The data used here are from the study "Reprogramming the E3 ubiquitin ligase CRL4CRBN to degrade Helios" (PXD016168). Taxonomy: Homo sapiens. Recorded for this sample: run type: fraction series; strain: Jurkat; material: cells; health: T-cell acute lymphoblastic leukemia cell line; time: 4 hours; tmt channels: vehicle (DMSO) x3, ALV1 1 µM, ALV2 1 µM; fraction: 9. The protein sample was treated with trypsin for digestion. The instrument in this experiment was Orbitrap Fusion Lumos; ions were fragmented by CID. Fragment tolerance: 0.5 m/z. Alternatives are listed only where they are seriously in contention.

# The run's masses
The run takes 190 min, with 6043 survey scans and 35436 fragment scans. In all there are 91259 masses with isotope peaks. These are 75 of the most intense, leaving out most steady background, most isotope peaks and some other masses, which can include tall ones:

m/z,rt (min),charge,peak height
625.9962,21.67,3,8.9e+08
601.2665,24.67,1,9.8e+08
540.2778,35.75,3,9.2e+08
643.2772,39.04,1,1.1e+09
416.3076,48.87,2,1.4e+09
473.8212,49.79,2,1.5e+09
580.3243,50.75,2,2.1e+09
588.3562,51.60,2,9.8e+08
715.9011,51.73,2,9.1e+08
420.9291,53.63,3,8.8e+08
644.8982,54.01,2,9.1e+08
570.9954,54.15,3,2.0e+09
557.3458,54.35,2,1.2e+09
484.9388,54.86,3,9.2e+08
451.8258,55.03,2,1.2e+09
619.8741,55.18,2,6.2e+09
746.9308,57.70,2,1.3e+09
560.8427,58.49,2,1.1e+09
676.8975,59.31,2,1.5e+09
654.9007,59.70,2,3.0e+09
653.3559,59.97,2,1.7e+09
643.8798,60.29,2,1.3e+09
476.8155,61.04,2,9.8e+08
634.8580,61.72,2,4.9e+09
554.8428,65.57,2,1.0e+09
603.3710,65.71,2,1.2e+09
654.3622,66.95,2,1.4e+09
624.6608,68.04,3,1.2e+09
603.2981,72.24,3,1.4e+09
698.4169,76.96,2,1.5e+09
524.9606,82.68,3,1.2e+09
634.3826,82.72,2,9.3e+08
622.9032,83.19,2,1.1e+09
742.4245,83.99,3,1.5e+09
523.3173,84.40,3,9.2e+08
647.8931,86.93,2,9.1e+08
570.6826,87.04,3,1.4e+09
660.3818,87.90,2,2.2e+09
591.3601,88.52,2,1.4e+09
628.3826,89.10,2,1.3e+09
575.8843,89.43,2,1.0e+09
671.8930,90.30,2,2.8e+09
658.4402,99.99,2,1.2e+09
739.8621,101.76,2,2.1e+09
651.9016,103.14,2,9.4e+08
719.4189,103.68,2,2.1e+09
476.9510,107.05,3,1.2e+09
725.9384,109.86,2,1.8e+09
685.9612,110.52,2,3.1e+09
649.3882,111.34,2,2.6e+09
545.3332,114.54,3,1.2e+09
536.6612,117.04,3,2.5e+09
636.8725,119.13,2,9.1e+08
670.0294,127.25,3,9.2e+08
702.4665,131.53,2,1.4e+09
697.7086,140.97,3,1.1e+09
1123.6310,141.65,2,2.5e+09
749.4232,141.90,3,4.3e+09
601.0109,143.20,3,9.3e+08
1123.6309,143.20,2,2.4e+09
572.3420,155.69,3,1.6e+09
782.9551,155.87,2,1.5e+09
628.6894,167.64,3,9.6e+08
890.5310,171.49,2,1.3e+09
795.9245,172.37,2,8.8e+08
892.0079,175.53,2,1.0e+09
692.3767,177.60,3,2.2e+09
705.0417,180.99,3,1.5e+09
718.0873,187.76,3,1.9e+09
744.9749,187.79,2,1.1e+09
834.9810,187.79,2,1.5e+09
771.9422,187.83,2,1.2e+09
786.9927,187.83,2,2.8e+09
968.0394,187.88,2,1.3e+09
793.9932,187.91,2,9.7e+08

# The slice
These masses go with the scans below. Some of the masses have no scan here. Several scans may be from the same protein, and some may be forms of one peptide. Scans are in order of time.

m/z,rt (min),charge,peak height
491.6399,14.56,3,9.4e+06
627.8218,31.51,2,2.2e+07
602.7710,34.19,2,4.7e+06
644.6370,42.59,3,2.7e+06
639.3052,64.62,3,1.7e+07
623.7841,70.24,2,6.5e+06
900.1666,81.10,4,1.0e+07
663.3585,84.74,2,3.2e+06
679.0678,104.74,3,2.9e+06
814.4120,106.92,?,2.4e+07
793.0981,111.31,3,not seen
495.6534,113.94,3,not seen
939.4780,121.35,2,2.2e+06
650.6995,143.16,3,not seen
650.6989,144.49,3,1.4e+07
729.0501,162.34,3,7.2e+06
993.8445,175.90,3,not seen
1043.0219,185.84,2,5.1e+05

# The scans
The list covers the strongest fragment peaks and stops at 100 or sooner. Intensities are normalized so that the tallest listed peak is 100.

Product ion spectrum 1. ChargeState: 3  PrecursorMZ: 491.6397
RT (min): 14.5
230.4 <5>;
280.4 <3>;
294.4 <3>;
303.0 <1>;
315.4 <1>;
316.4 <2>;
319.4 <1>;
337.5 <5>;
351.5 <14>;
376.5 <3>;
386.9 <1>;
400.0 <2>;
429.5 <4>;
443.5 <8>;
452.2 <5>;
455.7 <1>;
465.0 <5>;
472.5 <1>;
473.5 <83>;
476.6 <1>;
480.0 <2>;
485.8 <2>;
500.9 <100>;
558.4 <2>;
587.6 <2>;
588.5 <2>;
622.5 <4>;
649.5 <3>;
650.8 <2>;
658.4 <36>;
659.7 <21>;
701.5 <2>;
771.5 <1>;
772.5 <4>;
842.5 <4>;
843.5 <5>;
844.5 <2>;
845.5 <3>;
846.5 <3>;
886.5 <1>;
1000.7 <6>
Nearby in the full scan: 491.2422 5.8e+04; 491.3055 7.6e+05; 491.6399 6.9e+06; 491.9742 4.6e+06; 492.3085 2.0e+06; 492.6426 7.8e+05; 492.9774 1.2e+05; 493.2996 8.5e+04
Likeliest peptide: (+229.16)-K(+229.16)NPSDPK(+229.16)
Estimated confidence: 0.99
Next best: none close
Fragment ions: b5++ = 500.9, y2 = 473.5, b2++ = 351.5, b4++ = 443.5, b5 = 1000.7, y5 = 772.5, b1++ = 294.4, y1 = 376.5, b2 = 701.5, y3 = 588.5, b1 = 587.6

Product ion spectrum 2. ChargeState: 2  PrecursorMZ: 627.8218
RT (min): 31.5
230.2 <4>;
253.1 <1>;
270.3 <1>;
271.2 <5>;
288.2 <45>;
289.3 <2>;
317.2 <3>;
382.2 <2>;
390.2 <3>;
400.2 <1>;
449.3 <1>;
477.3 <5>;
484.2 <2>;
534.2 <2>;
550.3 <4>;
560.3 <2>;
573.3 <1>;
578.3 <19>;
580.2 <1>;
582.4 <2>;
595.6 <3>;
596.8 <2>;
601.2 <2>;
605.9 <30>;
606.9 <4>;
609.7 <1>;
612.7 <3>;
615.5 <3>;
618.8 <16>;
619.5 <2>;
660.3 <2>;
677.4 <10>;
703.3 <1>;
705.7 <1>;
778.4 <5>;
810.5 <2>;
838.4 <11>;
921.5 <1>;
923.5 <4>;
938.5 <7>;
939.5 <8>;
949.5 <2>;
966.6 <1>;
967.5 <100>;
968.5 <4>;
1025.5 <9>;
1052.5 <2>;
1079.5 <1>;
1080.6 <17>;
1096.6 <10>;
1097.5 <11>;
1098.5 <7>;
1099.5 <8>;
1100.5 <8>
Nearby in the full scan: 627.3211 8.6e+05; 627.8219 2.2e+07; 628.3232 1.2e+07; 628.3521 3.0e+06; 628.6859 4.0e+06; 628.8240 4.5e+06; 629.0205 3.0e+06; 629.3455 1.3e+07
Likeliest peptide: (+229.16)-SC(+57.02)TPYELR
Estimated confidence: 0.99
Next best: none close
Fragment ions: b6 = 967.5, y2 = 288.2, b3 = 578.3, b7 = 1080.6, precursor-H2O++ = 618.8, b5 = 838.4, y5 = 677.4, a6 = 939.5, y7 = 938.5, b2 = 477.3, y6 = 778.4, y2-NH3 = 271.2, a3 = 550.3, b6 M+1 = 968.5, b1 = 317.2, a5 = 810.5, b6-H2O = 949.5, b3-H2O = 560.3

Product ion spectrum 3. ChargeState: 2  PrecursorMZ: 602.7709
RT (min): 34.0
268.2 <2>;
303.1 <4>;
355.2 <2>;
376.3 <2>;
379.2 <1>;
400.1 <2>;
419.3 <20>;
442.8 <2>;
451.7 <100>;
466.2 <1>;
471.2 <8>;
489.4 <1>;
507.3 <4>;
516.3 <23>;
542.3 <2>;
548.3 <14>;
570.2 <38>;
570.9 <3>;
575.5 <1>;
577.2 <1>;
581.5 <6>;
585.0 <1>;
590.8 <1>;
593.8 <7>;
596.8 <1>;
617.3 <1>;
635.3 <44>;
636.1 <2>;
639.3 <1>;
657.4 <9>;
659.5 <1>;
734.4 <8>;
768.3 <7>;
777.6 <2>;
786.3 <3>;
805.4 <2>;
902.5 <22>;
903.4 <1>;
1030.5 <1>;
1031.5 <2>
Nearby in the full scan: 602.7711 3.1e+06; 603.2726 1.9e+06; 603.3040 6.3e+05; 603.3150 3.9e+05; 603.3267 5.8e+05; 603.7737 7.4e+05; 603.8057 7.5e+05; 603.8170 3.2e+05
Likeliest peptide: (+42.01)-MEPAVSEPM(+15.99)R
Estimated confidence: 0.99
Next best: none close
Fragment ions: y8++ = 451.7, y5 = 635.3, b5 = 570.2, y9++ = 516.3, y8 = 902.5, y3 = 419.3, y4 = 548.3, b6 = 657.4, b4 = 471.2, y6 = 734.4, b7-H2O = 768.3, precursor-H2O++ = 593.8, b2 = 303.1, y9-H2O++ = 507.3, b7 = 786.3, y8-H2O++ = 442.8, a5 = 542.3, y8 M+1 = 903.4

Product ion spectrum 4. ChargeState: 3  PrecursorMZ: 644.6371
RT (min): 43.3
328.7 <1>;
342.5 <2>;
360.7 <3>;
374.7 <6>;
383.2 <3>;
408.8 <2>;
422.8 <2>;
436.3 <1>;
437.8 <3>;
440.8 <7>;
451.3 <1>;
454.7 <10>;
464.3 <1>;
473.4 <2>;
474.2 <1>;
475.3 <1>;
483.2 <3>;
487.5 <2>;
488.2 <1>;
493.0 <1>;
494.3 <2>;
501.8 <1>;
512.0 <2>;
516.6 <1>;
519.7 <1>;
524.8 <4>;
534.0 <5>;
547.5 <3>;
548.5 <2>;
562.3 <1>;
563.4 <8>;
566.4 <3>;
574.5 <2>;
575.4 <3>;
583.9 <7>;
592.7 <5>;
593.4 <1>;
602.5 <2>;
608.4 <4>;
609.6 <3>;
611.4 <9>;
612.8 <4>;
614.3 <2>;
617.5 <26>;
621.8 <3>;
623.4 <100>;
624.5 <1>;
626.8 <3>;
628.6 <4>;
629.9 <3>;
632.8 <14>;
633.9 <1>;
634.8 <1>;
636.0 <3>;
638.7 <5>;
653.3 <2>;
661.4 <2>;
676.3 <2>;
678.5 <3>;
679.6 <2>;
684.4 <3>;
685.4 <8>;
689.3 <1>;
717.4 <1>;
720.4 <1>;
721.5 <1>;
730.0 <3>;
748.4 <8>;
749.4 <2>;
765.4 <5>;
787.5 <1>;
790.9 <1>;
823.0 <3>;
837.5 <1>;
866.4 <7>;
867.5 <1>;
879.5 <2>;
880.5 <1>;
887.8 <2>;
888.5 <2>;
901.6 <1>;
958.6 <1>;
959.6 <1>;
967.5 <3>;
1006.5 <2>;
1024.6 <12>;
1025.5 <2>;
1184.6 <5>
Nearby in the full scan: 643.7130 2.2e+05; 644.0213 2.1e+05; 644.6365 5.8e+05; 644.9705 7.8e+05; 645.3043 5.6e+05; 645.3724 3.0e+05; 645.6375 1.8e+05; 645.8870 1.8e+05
Likeliest peptide: (+229.16)-SFM(+15.99)HC(+57.02)GTTSDQFLR
Estimated confidence: 0.99
Next best: none close
Fragment ions: y9 = 1024.6, b5++ = 454.7, b3 = 611.4, y4 = 563.4, b4 = 748.4, b10++ = 685.4, y7 = 866.4, y6 = 765.4, y10++ = 592.7, y10 = 1184.6, y6++ = 383.2, y8 = 967.5, b12++ = 823.0, y5 = 678.5, b6++ = 483.2, y9 M+1 = 1025.5, y7 M+1 = 867.5

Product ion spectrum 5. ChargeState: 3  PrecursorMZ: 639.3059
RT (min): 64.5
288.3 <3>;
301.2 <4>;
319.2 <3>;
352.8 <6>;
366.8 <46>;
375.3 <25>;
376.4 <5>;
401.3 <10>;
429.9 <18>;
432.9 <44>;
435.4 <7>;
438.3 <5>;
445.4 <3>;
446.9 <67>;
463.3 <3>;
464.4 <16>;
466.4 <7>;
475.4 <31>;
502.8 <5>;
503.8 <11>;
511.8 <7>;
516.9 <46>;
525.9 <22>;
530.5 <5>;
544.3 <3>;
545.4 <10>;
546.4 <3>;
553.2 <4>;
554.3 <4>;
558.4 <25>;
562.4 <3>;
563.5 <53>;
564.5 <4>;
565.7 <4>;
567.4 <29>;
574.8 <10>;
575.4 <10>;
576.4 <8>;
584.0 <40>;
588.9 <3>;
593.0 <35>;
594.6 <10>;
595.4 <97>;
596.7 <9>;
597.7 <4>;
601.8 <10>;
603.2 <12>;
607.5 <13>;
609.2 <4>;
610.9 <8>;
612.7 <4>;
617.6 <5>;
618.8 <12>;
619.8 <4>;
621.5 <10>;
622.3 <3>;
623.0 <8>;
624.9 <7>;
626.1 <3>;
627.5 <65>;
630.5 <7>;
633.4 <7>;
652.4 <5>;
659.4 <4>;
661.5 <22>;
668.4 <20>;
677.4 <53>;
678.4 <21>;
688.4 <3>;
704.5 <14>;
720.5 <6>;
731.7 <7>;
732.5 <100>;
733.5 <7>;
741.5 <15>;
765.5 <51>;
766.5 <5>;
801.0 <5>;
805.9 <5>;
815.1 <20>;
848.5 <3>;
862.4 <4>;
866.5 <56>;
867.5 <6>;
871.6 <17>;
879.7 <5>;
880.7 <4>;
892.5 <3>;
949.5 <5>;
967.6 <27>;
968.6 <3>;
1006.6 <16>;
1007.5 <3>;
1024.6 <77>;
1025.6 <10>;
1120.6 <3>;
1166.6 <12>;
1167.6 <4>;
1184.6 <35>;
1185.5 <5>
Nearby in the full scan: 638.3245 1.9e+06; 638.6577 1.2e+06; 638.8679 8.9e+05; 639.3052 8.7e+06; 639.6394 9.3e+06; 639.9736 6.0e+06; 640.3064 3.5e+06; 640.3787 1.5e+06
Relative to scan 4, this peptide measures about 15.99 Da lighter. The peaks in common include that scan's y4, y5, y6, y7, y8, y9, y10 and y10++. Moved by the same mass, divided by the ion's charge: scan 4's b3 to 595.4, b4 to 732.5, b5++ to 446.9, b10++ to 677.4, b12++ to 815.1.
Likeliest peptide: (+229.16)-SFMHC(+57.02)GTTSDQFLR
Estimated confidence: 0.99
Next best: none close
Fragment ions: b4 = 732.5, b3 = 595.4, y9 = 1024.6, b5++ = 446.9, y7 = 866.5, y4 = 563.5, b10++ = 677.4, y6 = 765.5, b7-H2O++ = 516.9, b4++ = 366.8, y10 = 1184.6, y10++ = 593.0, b6++ or y8-H2O++ = 475.4, a3 or b8-H2O++ = 567.4, y8 = 967.6, y11++ = 661.5, b7++ = 525.9, y5 = 678.4, b12++ = 815.1, b10-H2O++ = 668.4, b13++ = 871.6, y9-H2O = 1006.6, b2 = 464.4, b11++ = 741.5, a4 = 704.5, y10-H2O = 1166.6, y9-H2O++ = 503.8, y9 M+1 = 1025.6, y4-H2O = 545.4, b9-H2O++ = 610.9, y3 = 435.4, b4 M+1 = 733.5, y7 M+1 = 867.5, y10 M+1 = 1185.5, b6 = 949.5, y6 M+1 = 766.5, y4 M+1 = 564.5, b5 = 892.5, y8 M+1 = 968.6, y7-H2O = 848.5, y2 = 288.3

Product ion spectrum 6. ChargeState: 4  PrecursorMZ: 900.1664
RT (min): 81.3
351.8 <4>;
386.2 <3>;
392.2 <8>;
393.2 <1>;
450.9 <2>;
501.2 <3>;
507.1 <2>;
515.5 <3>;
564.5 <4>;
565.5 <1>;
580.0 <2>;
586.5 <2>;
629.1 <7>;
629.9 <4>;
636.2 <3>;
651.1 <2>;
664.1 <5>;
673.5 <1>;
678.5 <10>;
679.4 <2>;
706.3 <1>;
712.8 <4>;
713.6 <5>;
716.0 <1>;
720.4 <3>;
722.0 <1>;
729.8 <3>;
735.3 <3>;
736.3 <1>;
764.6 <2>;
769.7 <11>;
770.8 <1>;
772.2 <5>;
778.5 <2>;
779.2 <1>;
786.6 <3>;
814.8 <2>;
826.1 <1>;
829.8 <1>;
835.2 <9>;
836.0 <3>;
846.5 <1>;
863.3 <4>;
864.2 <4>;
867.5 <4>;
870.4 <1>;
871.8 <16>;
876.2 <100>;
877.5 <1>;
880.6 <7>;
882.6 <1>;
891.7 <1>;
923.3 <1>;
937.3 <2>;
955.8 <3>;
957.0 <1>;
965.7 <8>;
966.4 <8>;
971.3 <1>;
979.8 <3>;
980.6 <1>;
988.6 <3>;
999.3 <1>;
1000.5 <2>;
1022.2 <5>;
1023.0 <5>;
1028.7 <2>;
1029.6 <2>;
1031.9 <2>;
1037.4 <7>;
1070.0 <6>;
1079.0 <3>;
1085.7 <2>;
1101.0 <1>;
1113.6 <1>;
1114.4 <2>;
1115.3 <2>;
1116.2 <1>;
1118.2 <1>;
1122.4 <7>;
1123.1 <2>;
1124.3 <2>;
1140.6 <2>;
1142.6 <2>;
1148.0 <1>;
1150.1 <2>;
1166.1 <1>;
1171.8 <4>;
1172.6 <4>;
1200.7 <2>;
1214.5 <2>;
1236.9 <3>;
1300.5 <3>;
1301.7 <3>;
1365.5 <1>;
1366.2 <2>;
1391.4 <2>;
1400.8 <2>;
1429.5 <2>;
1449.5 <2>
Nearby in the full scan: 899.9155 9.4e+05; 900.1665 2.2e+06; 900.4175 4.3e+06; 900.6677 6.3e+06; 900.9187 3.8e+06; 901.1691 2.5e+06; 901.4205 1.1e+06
Likeliest peptide: (+229.16)-K(+229.16)DS(+79.97)EEEVSLLGSQDIEEGNHQVEDGC(+57.02)R
Estimated confidence: 0.95
Next best: none close
Fragment ions: b9-H2O++ = 769.7, b7++ = 678.5, b10++ = 835.2, y3 = 392.2, y18++ = 1022.2, y7 = 863.3, y6 = 735.3, b14-H3PO4++ = 979.8, y5 = 636.2, b3-H3PO4++ = 386.2, b5-H3PO4++ = 515.5, b6-H3PO4++ = 580.0, b14++ = 1028.7, y4 = 507.1, y6 M+1 = 736.3, y3 M+1 = 393.2

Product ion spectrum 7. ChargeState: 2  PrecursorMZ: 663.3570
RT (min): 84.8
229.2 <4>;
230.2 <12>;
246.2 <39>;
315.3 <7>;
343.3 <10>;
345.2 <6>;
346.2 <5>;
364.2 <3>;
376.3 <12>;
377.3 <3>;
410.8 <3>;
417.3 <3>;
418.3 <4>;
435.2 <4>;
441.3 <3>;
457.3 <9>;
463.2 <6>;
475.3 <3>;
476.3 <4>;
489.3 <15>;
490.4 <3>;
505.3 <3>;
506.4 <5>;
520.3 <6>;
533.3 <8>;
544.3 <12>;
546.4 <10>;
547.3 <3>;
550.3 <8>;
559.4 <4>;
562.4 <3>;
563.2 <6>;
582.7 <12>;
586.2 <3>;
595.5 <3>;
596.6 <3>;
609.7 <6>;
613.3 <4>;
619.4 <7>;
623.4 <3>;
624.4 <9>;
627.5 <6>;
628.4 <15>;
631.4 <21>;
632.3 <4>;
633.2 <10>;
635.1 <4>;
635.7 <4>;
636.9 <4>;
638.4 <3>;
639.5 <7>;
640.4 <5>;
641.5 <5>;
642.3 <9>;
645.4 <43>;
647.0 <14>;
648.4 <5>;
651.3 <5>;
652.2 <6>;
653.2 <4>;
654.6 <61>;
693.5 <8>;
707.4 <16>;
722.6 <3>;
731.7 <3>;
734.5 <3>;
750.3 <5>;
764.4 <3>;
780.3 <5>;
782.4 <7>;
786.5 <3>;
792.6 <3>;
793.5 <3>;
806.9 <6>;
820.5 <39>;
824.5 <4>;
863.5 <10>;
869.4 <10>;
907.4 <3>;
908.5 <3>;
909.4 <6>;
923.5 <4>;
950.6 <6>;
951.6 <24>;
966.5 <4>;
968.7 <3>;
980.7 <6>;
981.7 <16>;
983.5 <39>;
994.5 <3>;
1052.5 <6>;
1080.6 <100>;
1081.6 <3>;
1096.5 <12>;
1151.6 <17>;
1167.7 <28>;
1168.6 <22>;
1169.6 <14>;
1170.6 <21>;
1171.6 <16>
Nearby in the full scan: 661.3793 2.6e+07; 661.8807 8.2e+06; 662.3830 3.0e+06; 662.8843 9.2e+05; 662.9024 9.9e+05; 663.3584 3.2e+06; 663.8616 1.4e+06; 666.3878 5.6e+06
Likeliest peptide: (+229.16)-INSYLMEAR
Estimated confidence: 0.99
Next best: none close
Fragment ions: b7 = 1080.6, precursor-H2O++ = 654.6, b5 = 820.5, y2 = 246.2, y8 = 983.5, b6 = 951.6, b8 = 1151.6, b4 = 707.4, b3 = 544.3, b1 = 343.3, y7 = 869.4, b2 = 457.3, a1 = 315.3, y5 = 619.4, y6 = 782.4, y4 = 506.4, a6 = 923.5, b7 M+1 = 1081.6, y6-H2O = 764.4

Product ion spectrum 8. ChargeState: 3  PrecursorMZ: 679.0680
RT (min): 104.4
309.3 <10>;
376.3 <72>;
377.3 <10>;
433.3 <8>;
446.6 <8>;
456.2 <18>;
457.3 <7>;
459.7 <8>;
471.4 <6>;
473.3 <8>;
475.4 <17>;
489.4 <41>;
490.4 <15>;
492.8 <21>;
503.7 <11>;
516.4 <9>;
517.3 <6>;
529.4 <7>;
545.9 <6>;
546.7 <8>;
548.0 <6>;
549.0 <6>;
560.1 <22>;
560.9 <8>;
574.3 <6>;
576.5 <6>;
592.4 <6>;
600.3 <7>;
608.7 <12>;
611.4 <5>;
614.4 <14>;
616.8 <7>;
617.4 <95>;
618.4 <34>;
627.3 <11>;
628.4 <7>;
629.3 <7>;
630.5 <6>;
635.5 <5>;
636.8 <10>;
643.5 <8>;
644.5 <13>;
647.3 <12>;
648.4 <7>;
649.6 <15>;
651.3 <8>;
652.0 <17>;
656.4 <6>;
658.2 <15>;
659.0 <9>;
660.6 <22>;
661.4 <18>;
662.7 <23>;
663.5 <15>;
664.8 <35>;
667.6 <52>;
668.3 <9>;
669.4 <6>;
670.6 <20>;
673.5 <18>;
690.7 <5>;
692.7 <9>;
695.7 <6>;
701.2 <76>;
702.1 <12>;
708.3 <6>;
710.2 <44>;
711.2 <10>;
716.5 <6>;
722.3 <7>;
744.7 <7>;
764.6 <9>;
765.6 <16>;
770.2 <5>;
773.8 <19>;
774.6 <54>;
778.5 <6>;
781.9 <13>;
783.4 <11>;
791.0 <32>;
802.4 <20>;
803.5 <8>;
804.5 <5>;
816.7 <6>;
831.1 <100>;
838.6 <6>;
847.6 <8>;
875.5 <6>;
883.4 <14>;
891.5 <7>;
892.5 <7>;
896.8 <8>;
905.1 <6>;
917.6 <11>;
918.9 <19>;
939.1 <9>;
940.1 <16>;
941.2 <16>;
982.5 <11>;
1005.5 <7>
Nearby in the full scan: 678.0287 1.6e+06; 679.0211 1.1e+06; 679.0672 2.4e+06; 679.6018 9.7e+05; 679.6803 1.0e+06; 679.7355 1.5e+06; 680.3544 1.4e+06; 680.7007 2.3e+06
Likeliest peptide: DALRPPLQNINSVQLK(+229.16)
Estimated confidence: 0.99
Next best: none close
Fragment ions: y3 = 617.4, y1 = 376.3, b13++ = 710.2, y2 = 489.4, y3 M+1 = 618.4, b10++ = 560.1, b12++ = 660.6, b4 = 456.2, y2 M+1 = 490.4, b9++ = 503.7, y6 = 917.6, y1 M+1 = 377.3, y9++ = 636.8, b8 = 891.5, b9 = 1005.5, b4 M+1 = 457.3, y4 = 716.5

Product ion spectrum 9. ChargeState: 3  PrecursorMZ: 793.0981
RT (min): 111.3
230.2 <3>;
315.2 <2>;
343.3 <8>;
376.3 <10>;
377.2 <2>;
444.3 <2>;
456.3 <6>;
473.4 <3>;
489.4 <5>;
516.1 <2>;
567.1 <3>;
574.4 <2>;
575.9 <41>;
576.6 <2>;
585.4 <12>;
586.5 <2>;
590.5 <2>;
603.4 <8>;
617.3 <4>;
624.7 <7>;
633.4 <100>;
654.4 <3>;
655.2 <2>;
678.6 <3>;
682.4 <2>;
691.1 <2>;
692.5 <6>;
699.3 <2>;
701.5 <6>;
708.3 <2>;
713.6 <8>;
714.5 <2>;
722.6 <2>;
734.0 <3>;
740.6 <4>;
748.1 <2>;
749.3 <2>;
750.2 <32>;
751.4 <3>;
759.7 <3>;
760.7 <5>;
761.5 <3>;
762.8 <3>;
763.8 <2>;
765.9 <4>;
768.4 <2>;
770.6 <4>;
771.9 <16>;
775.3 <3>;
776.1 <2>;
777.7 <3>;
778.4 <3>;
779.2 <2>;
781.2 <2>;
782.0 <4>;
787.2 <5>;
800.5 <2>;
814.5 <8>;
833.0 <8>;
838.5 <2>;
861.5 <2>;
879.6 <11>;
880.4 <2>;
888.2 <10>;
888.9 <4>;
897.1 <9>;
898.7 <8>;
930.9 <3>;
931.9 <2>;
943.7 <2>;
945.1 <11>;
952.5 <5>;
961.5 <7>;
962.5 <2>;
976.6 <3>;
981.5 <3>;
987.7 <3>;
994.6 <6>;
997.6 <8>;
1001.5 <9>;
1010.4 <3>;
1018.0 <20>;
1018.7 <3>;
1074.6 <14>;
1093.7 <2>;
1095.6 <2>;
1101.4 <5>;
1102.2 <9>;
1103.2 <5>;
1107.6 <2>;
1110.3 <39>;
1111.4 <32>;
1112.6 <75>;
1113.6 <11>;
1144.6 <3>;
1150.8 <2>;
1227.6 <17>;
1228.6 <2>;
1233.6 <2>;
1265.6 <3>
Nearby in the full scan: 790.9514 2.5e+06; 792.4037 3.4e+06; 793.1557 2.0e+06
Likeliest peptide: (+229.16)-LLEQGQVDDRDEFNLK(+229.16)
Estimated confidence: 0.99
Next best: none close
Fragment ions: y8++ = 633.4, b8 = 1112.6, y7++ = 575.9, b11++ = 750.2, y15++ = 1018.0, b9 = 1227.6, b3 = 585.4, y5 = 879.6, b14++ = 945.1, b8 M+1 = 1113.6, b13++ or y13-H2O++ = 888.2, y1 = 376.3, b15++ = 1001.5, y13++ = 897.1, y12++ = 833.0, y3 = 603.4, b4 = 713.6, b7 = 997.6, b12++ = 814.5, b1 = 343.3, y14++ = 961.5, y6 = 994.6, b2 = 456.3, b10++ = 692.5, y2 = 489.4, y10++ = 740.6, y6-H2O = 976.6, y8 = 1265.6, b9 M+1 = 1228.6, y5 M+1 = 880.4, y5-H2O = 861.5, b4 M+1 = 714.5, b3 M+1 = 586.5, y1 M+1 = 377.2

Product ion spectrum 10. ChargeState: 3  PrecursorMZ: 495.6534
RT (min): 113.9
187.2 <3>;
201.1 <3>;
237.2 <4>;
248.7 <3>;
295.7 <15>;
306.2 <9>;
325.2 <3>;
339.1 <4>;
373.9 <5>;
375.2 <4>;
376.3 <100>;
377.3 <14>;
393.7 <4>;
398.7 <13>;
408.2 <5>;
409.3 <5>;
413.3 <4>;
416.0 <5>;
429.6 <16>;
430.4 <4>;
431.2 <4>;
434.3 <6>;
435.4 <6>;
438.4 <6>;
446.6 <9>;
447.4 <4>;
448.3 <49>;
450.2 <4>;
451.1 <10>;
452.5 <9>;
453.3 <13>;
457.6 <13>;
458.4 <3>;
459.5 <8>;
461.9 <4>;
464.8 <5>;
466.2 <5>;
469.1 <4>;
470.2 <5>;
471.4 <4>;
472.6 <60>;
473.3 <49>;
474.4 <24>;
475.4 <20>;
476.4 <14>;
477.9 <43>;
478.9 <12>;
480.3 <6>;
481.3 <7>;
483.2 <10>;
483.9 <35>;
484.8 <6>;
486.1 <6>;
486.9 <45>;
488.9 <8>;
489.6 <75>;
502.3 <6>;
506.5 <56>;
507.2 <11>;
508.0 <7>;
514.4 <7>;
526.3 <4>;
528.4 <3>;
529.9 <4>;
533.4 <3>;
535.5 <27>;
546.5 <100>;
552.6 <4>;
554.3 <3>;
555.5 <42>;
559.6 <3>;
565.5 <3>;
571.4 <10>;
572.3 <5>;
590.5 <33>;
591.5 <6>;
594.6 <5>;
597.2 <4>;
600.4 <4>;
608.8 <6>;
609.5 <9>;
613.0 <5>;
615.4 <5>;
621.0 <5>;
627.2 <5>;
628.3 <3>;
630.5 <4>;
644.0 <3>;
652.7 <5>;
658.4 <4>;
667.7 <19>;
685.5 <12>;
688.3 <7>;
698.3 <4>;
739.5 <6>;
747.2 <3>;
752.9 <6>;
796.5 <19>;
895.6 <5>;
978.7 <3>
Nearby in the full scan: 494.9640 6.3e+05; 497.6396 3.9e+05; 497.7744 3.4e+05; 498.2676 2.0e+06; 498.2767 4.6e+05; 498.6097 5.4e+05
Likeliest peptide: (+229.16)-EVLPAGVTIK(+229.16)
Estimated confidence: 0.99
Next best: none close
Fragment ions: b9-H2O++ = 546.5, y1 = 376.3, b7++ = 448.3, b9++ = 555.5, y3 = 590.5, b6 = 796.5, y3++ = 295.7, y1 M+1 = 377.3, b6++ = 398.7, b3 = 571.4, b5 = 739.5, y3 M+1 = 591.5, b7 = 895.6

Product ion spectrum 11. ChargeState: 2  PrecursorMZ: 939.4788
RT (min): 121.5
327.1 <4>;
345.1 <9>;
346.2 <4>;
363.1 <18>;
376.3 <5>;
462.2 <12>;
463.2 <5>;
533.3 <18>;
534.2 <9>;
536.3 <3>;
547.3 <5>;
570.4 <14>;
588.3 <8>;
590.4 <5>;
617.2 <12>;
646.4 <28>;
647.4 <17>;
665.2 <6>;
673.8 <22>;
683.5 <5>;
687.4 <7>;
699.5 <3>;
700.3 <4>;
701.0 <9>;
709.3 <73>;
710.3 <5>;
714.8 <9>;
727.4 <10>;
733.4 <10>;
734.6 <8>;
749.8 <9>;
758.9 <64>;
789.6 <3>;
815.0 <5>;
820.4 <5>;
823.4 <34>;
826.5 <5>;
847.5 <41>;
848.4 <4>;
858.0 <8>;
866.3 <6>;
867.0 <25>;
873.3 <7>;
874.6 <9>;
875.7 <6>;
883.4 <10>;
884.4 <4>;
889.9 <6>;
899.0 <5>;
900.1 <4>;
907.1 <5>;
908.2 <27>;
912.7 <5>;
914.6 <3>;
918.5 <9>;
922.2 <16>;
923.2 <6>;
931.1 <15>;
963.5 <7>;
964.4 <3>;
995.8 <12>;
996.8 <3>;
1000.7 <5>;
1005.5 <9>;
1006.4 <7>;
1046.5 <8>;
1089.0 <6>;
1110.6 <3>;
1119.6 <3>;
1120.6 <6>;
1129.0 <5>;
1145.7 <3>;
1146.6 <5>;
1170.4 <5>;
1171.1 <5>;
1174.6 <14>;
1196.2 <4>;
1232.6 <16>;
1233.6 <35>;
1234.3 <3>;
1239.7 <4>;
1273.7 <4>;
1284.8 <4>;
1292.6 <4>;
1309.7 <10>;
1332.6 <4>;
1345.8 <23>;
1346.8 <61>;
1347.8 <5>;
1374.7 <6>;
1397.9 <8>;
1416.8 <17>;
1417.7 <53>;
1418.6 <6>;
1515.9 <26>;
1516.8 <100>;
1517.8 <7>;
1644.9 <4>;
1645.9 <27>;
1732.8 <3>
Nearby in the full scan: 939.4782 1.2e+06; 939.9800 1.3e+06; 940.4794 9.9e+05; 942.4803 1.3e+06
Likeliest peptide: (+229.16)-EGMVSSGQNLLAVESQ
Estimated confidence: 0.90
Next best: none close
Fragment ions: y6 or b4 = 646.4, b13 = 1515.9, b11 = 1345.8, y3 = 363.1, y5 = 533.3, b12 = 1416.8, y12 or b10 = 1232.6, y4 = 462.2, b5 = 733.4, y3-H2O = 345.1, b8 = 1005.5, b8 M+1 = 1006.4, b3 = 547.3, b6 = 820.4, y4 M+1 = 463.2, b14 = 1644.9, b9 = 1119.6, y11 = 1145.7

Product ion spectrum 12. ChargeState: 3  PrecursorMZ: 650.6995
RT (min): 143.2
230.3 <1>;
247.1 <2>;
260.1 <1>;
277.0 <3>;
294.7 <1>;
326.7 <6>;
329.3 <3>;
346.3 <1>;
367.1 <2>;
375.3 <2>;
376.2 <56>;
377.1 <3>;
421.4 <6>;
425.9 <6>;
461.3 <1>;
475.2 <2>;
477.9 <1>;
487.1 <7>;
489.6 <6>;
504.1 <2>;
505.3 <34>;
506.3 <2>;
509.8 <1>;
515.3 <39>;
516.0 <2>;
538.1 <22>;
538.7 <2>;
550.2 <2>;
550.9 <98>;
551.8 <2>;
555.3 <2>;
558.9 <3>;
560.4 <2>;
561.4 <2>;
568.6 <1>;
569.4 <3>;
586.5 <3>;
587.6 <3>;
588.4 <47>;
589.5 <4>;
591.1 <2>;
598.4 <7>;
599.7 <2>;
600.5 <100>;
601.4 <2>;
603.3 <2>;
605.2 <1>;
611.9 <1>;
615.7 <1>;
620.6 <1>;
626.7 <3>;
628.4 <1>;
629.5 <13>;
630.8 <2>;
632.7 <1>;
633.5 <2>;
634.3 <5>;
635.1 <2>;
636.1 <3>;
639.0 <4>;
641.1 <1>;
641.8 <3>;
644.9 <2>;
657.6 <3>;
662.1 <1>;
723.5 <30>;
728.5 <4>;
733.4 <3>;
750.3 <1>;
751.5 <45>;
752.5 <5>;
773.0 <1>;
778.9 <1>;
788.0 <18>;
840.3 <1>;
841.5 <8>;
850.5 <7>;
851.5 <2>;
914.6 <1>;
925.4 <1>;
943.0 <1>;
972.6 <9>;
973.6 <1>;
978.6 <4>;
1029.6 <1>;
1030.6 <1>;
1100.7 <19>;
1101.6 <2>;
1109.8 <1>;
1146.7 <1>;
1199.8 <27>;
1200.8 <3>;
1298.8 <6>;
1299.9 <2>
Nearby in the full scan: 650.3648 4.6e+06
Likeliest peptide: (+229.16)-LQEQLMGAVVM(+15.99)EK(+229.16)
Estimated confidence: 0.99
Next best: none close
Fragment ions: b3 or b9++ = 600.5, b8++ = 550.9, y1 = 376.2, y4 = 751.5, b7++ = 515.3, y2 = 505.3, b11++ = 723.5, b9 = 1199.8, b8 = 1100.7, b12++ = 788.0, b6 = 972.6, b5 = 841.5, y5 = 850.5, b6++ = 487.1, y3++ = 326.7, y5++ = 425.9, b10 = 1298.8, y4 M+1 = 752.5, y7 = 978.6, b4 = 728.5, b9 M+1 = 1200.8, y4-H2O = 733.4, y1 M+1 = 377.1, b8 M+1 = 1101.6, y5 M+1 = 851.5, b10 M+1 = 1299.9, b6 M+1 = 973.6

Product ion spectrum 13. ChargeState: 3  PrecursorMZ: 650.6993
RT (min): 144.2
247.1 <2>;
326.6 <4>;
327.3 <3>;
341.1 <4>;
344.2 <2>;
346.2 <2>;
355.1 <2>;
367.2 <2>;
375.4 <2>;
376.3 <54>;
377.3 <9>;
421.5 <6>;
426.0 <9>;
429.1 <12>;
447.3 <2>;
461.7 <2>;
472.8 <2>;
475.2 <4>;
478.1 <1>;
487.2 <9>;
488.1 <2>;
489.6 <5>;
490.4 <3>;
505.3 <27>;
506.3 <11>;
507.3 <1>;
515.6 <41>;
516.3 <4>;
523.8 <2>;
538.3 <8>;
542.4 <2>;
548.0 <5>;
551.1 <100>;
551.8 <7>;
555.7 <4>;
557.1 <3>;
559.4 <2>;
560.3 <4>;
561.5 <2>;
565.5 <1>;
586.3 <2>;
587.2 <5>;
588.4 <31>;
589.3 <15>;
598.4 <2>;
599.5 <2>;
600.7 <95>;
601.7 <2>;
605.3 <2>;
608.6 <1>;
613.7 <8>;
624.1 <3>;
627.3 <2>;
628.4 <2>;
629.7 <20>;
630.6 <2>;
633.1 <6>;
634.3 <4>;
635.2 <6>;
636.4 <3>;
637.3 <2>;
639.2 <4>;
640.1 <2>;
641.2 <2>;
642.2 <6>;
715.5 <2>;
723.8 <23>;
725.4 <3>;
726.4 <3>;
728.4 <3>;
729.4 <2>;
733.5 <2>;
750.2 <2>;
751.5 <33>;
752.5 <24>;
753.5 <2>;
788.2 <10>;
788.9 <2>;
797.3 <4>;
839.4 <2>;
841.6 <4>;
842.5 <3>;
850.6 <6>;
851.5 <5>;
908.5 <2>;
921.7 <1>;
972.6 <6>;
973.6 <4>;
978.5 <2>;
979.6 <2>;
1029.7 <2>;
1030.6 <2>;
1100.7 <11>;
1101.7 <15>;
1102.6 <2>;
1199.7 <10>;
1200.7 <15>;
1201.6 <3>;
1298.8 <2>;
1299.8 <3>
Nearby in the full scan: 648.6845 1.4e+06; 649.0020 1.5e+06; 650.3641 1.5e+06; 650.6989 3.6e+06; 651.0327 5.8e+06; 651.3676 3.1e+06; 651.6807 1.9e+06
The same precursor as scan 12. Recurring here: that scan's b11++, b12++, y1, y2, y4, y5, y5++ and y7.
Likeliest peptide: (+229.16)-LQEQLMGAVVM(+15.99)EK(+229.16)
Estimated confidence: 0.99
Next best: none close
Fragment ions: b8++ = 551.1, b9++ = 600.7, y1 = 376.3, b7++ = 515.6, y4 = 751.5, y2 = 505.3, b11++ = 723.8, y2 M+1 = 506.3, b8 = 1100.7, b9 = 1199.7, b12++ = 788.2, b6++ = 487.2, y5++ = 426.0, y1 M+1 = 377.3, y5 = 850.6, b6 = 972.6, b6 M+1 = 973.6, b5 = 841.6, b4 = 728.4, y4-H2O = 733.5, y7 = 978.5, b7 = 1029.7, b4 M+1 = 729.4

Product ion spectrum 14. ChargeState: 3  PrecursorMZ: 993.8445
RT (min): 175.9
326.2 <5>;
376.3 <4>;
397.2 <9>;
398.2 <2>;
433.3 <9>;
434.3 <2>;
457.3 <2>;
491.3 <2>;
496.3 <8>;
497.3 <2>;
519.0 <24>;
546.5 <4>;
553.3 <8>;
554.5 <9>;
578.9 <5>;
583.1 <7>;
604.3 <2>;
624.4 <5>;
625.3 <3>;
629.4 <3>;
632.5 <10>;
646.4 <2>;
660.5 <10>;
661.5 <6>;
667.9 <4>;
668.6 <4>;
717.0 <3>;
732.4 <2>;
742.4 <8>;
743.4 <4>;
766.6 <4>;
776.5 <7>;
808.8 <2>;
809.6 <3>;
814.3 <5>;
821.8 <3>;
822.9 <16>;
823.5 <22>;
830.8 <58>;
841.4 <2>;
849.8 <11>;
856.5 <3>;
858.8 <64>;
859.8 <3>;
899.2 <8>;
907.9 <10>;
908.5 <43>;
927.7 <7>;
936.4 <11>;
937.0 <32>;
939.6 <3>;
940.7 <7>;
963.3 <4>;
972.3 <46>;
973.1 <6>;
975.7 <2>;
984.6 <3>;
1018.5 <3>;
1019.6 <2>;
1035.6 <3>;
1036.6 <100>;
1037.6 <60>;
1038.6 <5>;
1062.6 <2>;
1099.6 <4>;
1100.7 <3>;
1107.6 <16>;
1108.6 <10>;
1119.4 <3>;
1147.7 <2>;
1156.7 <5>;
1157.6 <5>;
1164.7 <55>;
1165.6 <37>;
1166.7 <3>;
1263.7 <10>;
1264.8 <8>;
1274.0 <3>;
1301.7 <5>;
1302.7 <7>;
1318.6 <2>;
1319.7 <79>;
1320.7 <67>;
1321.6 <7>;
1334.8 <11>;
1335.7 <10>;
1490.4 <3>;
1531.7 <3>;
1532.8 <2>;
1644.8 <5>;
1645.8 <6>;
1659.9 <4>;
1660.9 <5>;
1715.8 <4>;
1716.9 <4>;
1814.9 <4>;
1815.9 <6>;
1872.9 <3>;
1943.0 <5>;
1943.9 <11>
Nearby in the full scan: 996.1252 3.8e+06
Likeliest peptide: no confident match

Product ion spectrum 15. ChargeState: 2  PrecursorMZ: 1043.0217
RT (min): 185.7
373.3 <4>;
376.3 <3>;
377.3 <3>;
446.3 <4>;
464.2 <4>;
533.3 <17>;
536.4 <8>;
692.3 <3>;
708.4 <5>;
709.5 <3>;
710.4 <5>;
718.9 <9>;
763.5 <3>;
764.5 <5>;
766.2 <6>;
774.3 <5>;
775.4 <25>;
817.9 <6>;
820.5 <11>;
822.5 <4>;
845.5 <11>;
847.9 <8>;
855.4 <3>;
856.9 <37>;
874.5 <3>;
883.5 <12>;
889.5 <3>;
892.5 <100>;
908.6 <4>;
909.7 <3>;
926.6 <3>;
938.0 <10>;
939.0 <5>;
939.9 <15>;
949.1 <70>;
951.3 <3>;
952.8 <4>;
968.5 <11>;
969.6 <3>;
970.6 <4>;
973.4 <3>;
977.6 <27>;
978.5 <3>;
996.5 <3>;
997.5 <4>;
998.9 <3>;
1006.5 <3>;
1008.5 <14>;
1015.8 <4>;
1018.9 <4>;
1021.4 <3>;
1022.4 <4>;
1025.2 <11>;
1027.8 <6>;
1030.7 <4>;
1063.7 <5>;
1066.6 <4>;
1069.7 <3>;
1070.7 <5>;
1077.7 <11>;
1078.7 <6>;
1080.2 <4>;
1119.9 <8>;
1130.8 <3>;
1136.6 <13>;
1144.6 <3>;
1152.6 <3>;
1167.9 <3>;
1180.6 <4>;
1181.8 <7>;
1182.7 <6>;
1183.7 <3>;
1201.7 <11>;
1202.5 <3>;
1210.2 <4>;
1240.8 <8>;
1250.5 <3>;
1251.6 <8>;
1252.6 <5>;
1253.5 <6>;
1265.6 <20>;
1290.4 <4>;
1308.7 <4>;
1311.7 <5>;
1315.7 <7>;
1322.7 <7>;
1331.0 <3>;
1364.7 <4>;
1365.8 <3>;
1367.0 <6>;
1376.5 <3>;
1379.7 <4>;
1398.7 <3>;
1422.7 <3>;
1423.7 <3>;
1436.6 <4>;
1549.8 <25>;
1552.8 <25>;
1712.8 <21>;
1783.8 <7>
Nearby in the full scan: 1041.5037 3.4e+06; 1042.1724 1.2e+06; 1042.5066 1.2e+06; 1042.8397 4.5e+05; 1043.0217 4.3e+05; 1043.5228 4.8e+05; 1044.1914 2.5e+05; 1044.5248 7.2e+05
Likeliest peptide: (+229.16)-DTSPGSAYQEGGGLYALGL
Estimated confidence: 0.99
Next best: none close
Fragment ions: y16 = 1552.8, b14 = 1549.8, b15 = 1712.8, b10 = 1265.6, b3 = 533.3, b8 = 1008.5, b9 = 1136.6, y9 = 820.5, b7 = 845.5, y11 = 1077.7, y12 = 1240.8, y5 = 536.4, b11 = 1322.7, b16 = 1783.8, y11 M+1 = 1078.7, y13 = 1311.7, y4 = 373.3, b2 = 446.3, b13 = 1436.6, b12 = 1379.7, y14 = 1398.7, y8 = 763.5

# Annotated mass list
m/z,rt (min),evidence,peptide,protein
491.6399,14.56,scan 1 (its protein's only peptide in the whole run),(+229.16)-K(+229.16)NPSDPK(+229.16),LBR (rests on one peptide)
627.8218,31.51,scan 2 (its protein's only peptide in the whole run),(+229.16)-SC(+57.02)TPYELR,DDB2 (rests on one peptide)
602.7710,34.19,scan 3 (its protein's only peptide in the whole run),(+42.01)-MEPAVSEPM(+15.99)R,NSDHL (rests on one peptide)
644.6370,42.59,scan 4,(+229.16)-SFM(+15.99)HC(+57.02)GTTSDQFLR,PSMD1
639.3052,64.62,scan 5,(+229.16)-SFMHC(+57.02)GTTSDQFLR,PSMD1
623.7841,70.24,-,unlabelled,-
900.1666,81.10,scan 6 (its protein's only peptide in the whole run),(+229.16)-K(+229.16)DS(+79.97)EEEVSLLGSQDIEEGNHQVEDGC(+57.02)R,ATP6V0A2 (rests on one peptide)
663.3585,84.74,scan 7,(+229.16)-INSYLMEAR,SYNE1
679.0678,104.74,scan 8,DALRPPLQNINSVQLK(+229.16),CKAP5
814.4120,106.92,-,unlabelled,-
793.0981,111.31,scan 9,(+229.16)-LLEQGQVDDRDEFNLK(+229.16),SYNE1
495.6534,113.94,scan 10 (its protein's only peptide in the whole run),(+229.16)-EVLPAGVTIK(+229.16),NFATC2 (rests on one peptide)
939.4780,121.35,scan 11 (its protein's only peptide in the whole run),(+229.16)-EGMVSSGQNLLAVESQ,PTPN9 (rests on one peptide)
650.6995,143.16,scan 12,(+229.16)-LQEQLMGAVVM(+15.99)EK(+229.16),VPS4A
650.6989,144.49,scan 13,(+229.16)-LQEQLMGAVVM(+15.99)EK(+229.16),VPS4A
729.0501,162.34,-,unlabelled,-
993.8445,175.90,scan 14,unlabelled,-
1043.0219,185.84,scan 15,(+229.16)-DTSPGSAYQEGGGLYALGL,PSMD1

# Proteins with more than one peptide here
- Scans 4, 5 and 15: 2 peptides of 26S proteasome non-ATPase regulatory subunit 1 (PSMD1, Q99460). These scans cover residues 374-387 and 430-448 of its 953 residues.
- Scans 7 and 9: 2 peptides of Nesprin-1 (SYNE1, Q8NF91). These scans cover residues 7142-7150 and 7521-7536 of its 8797 residues.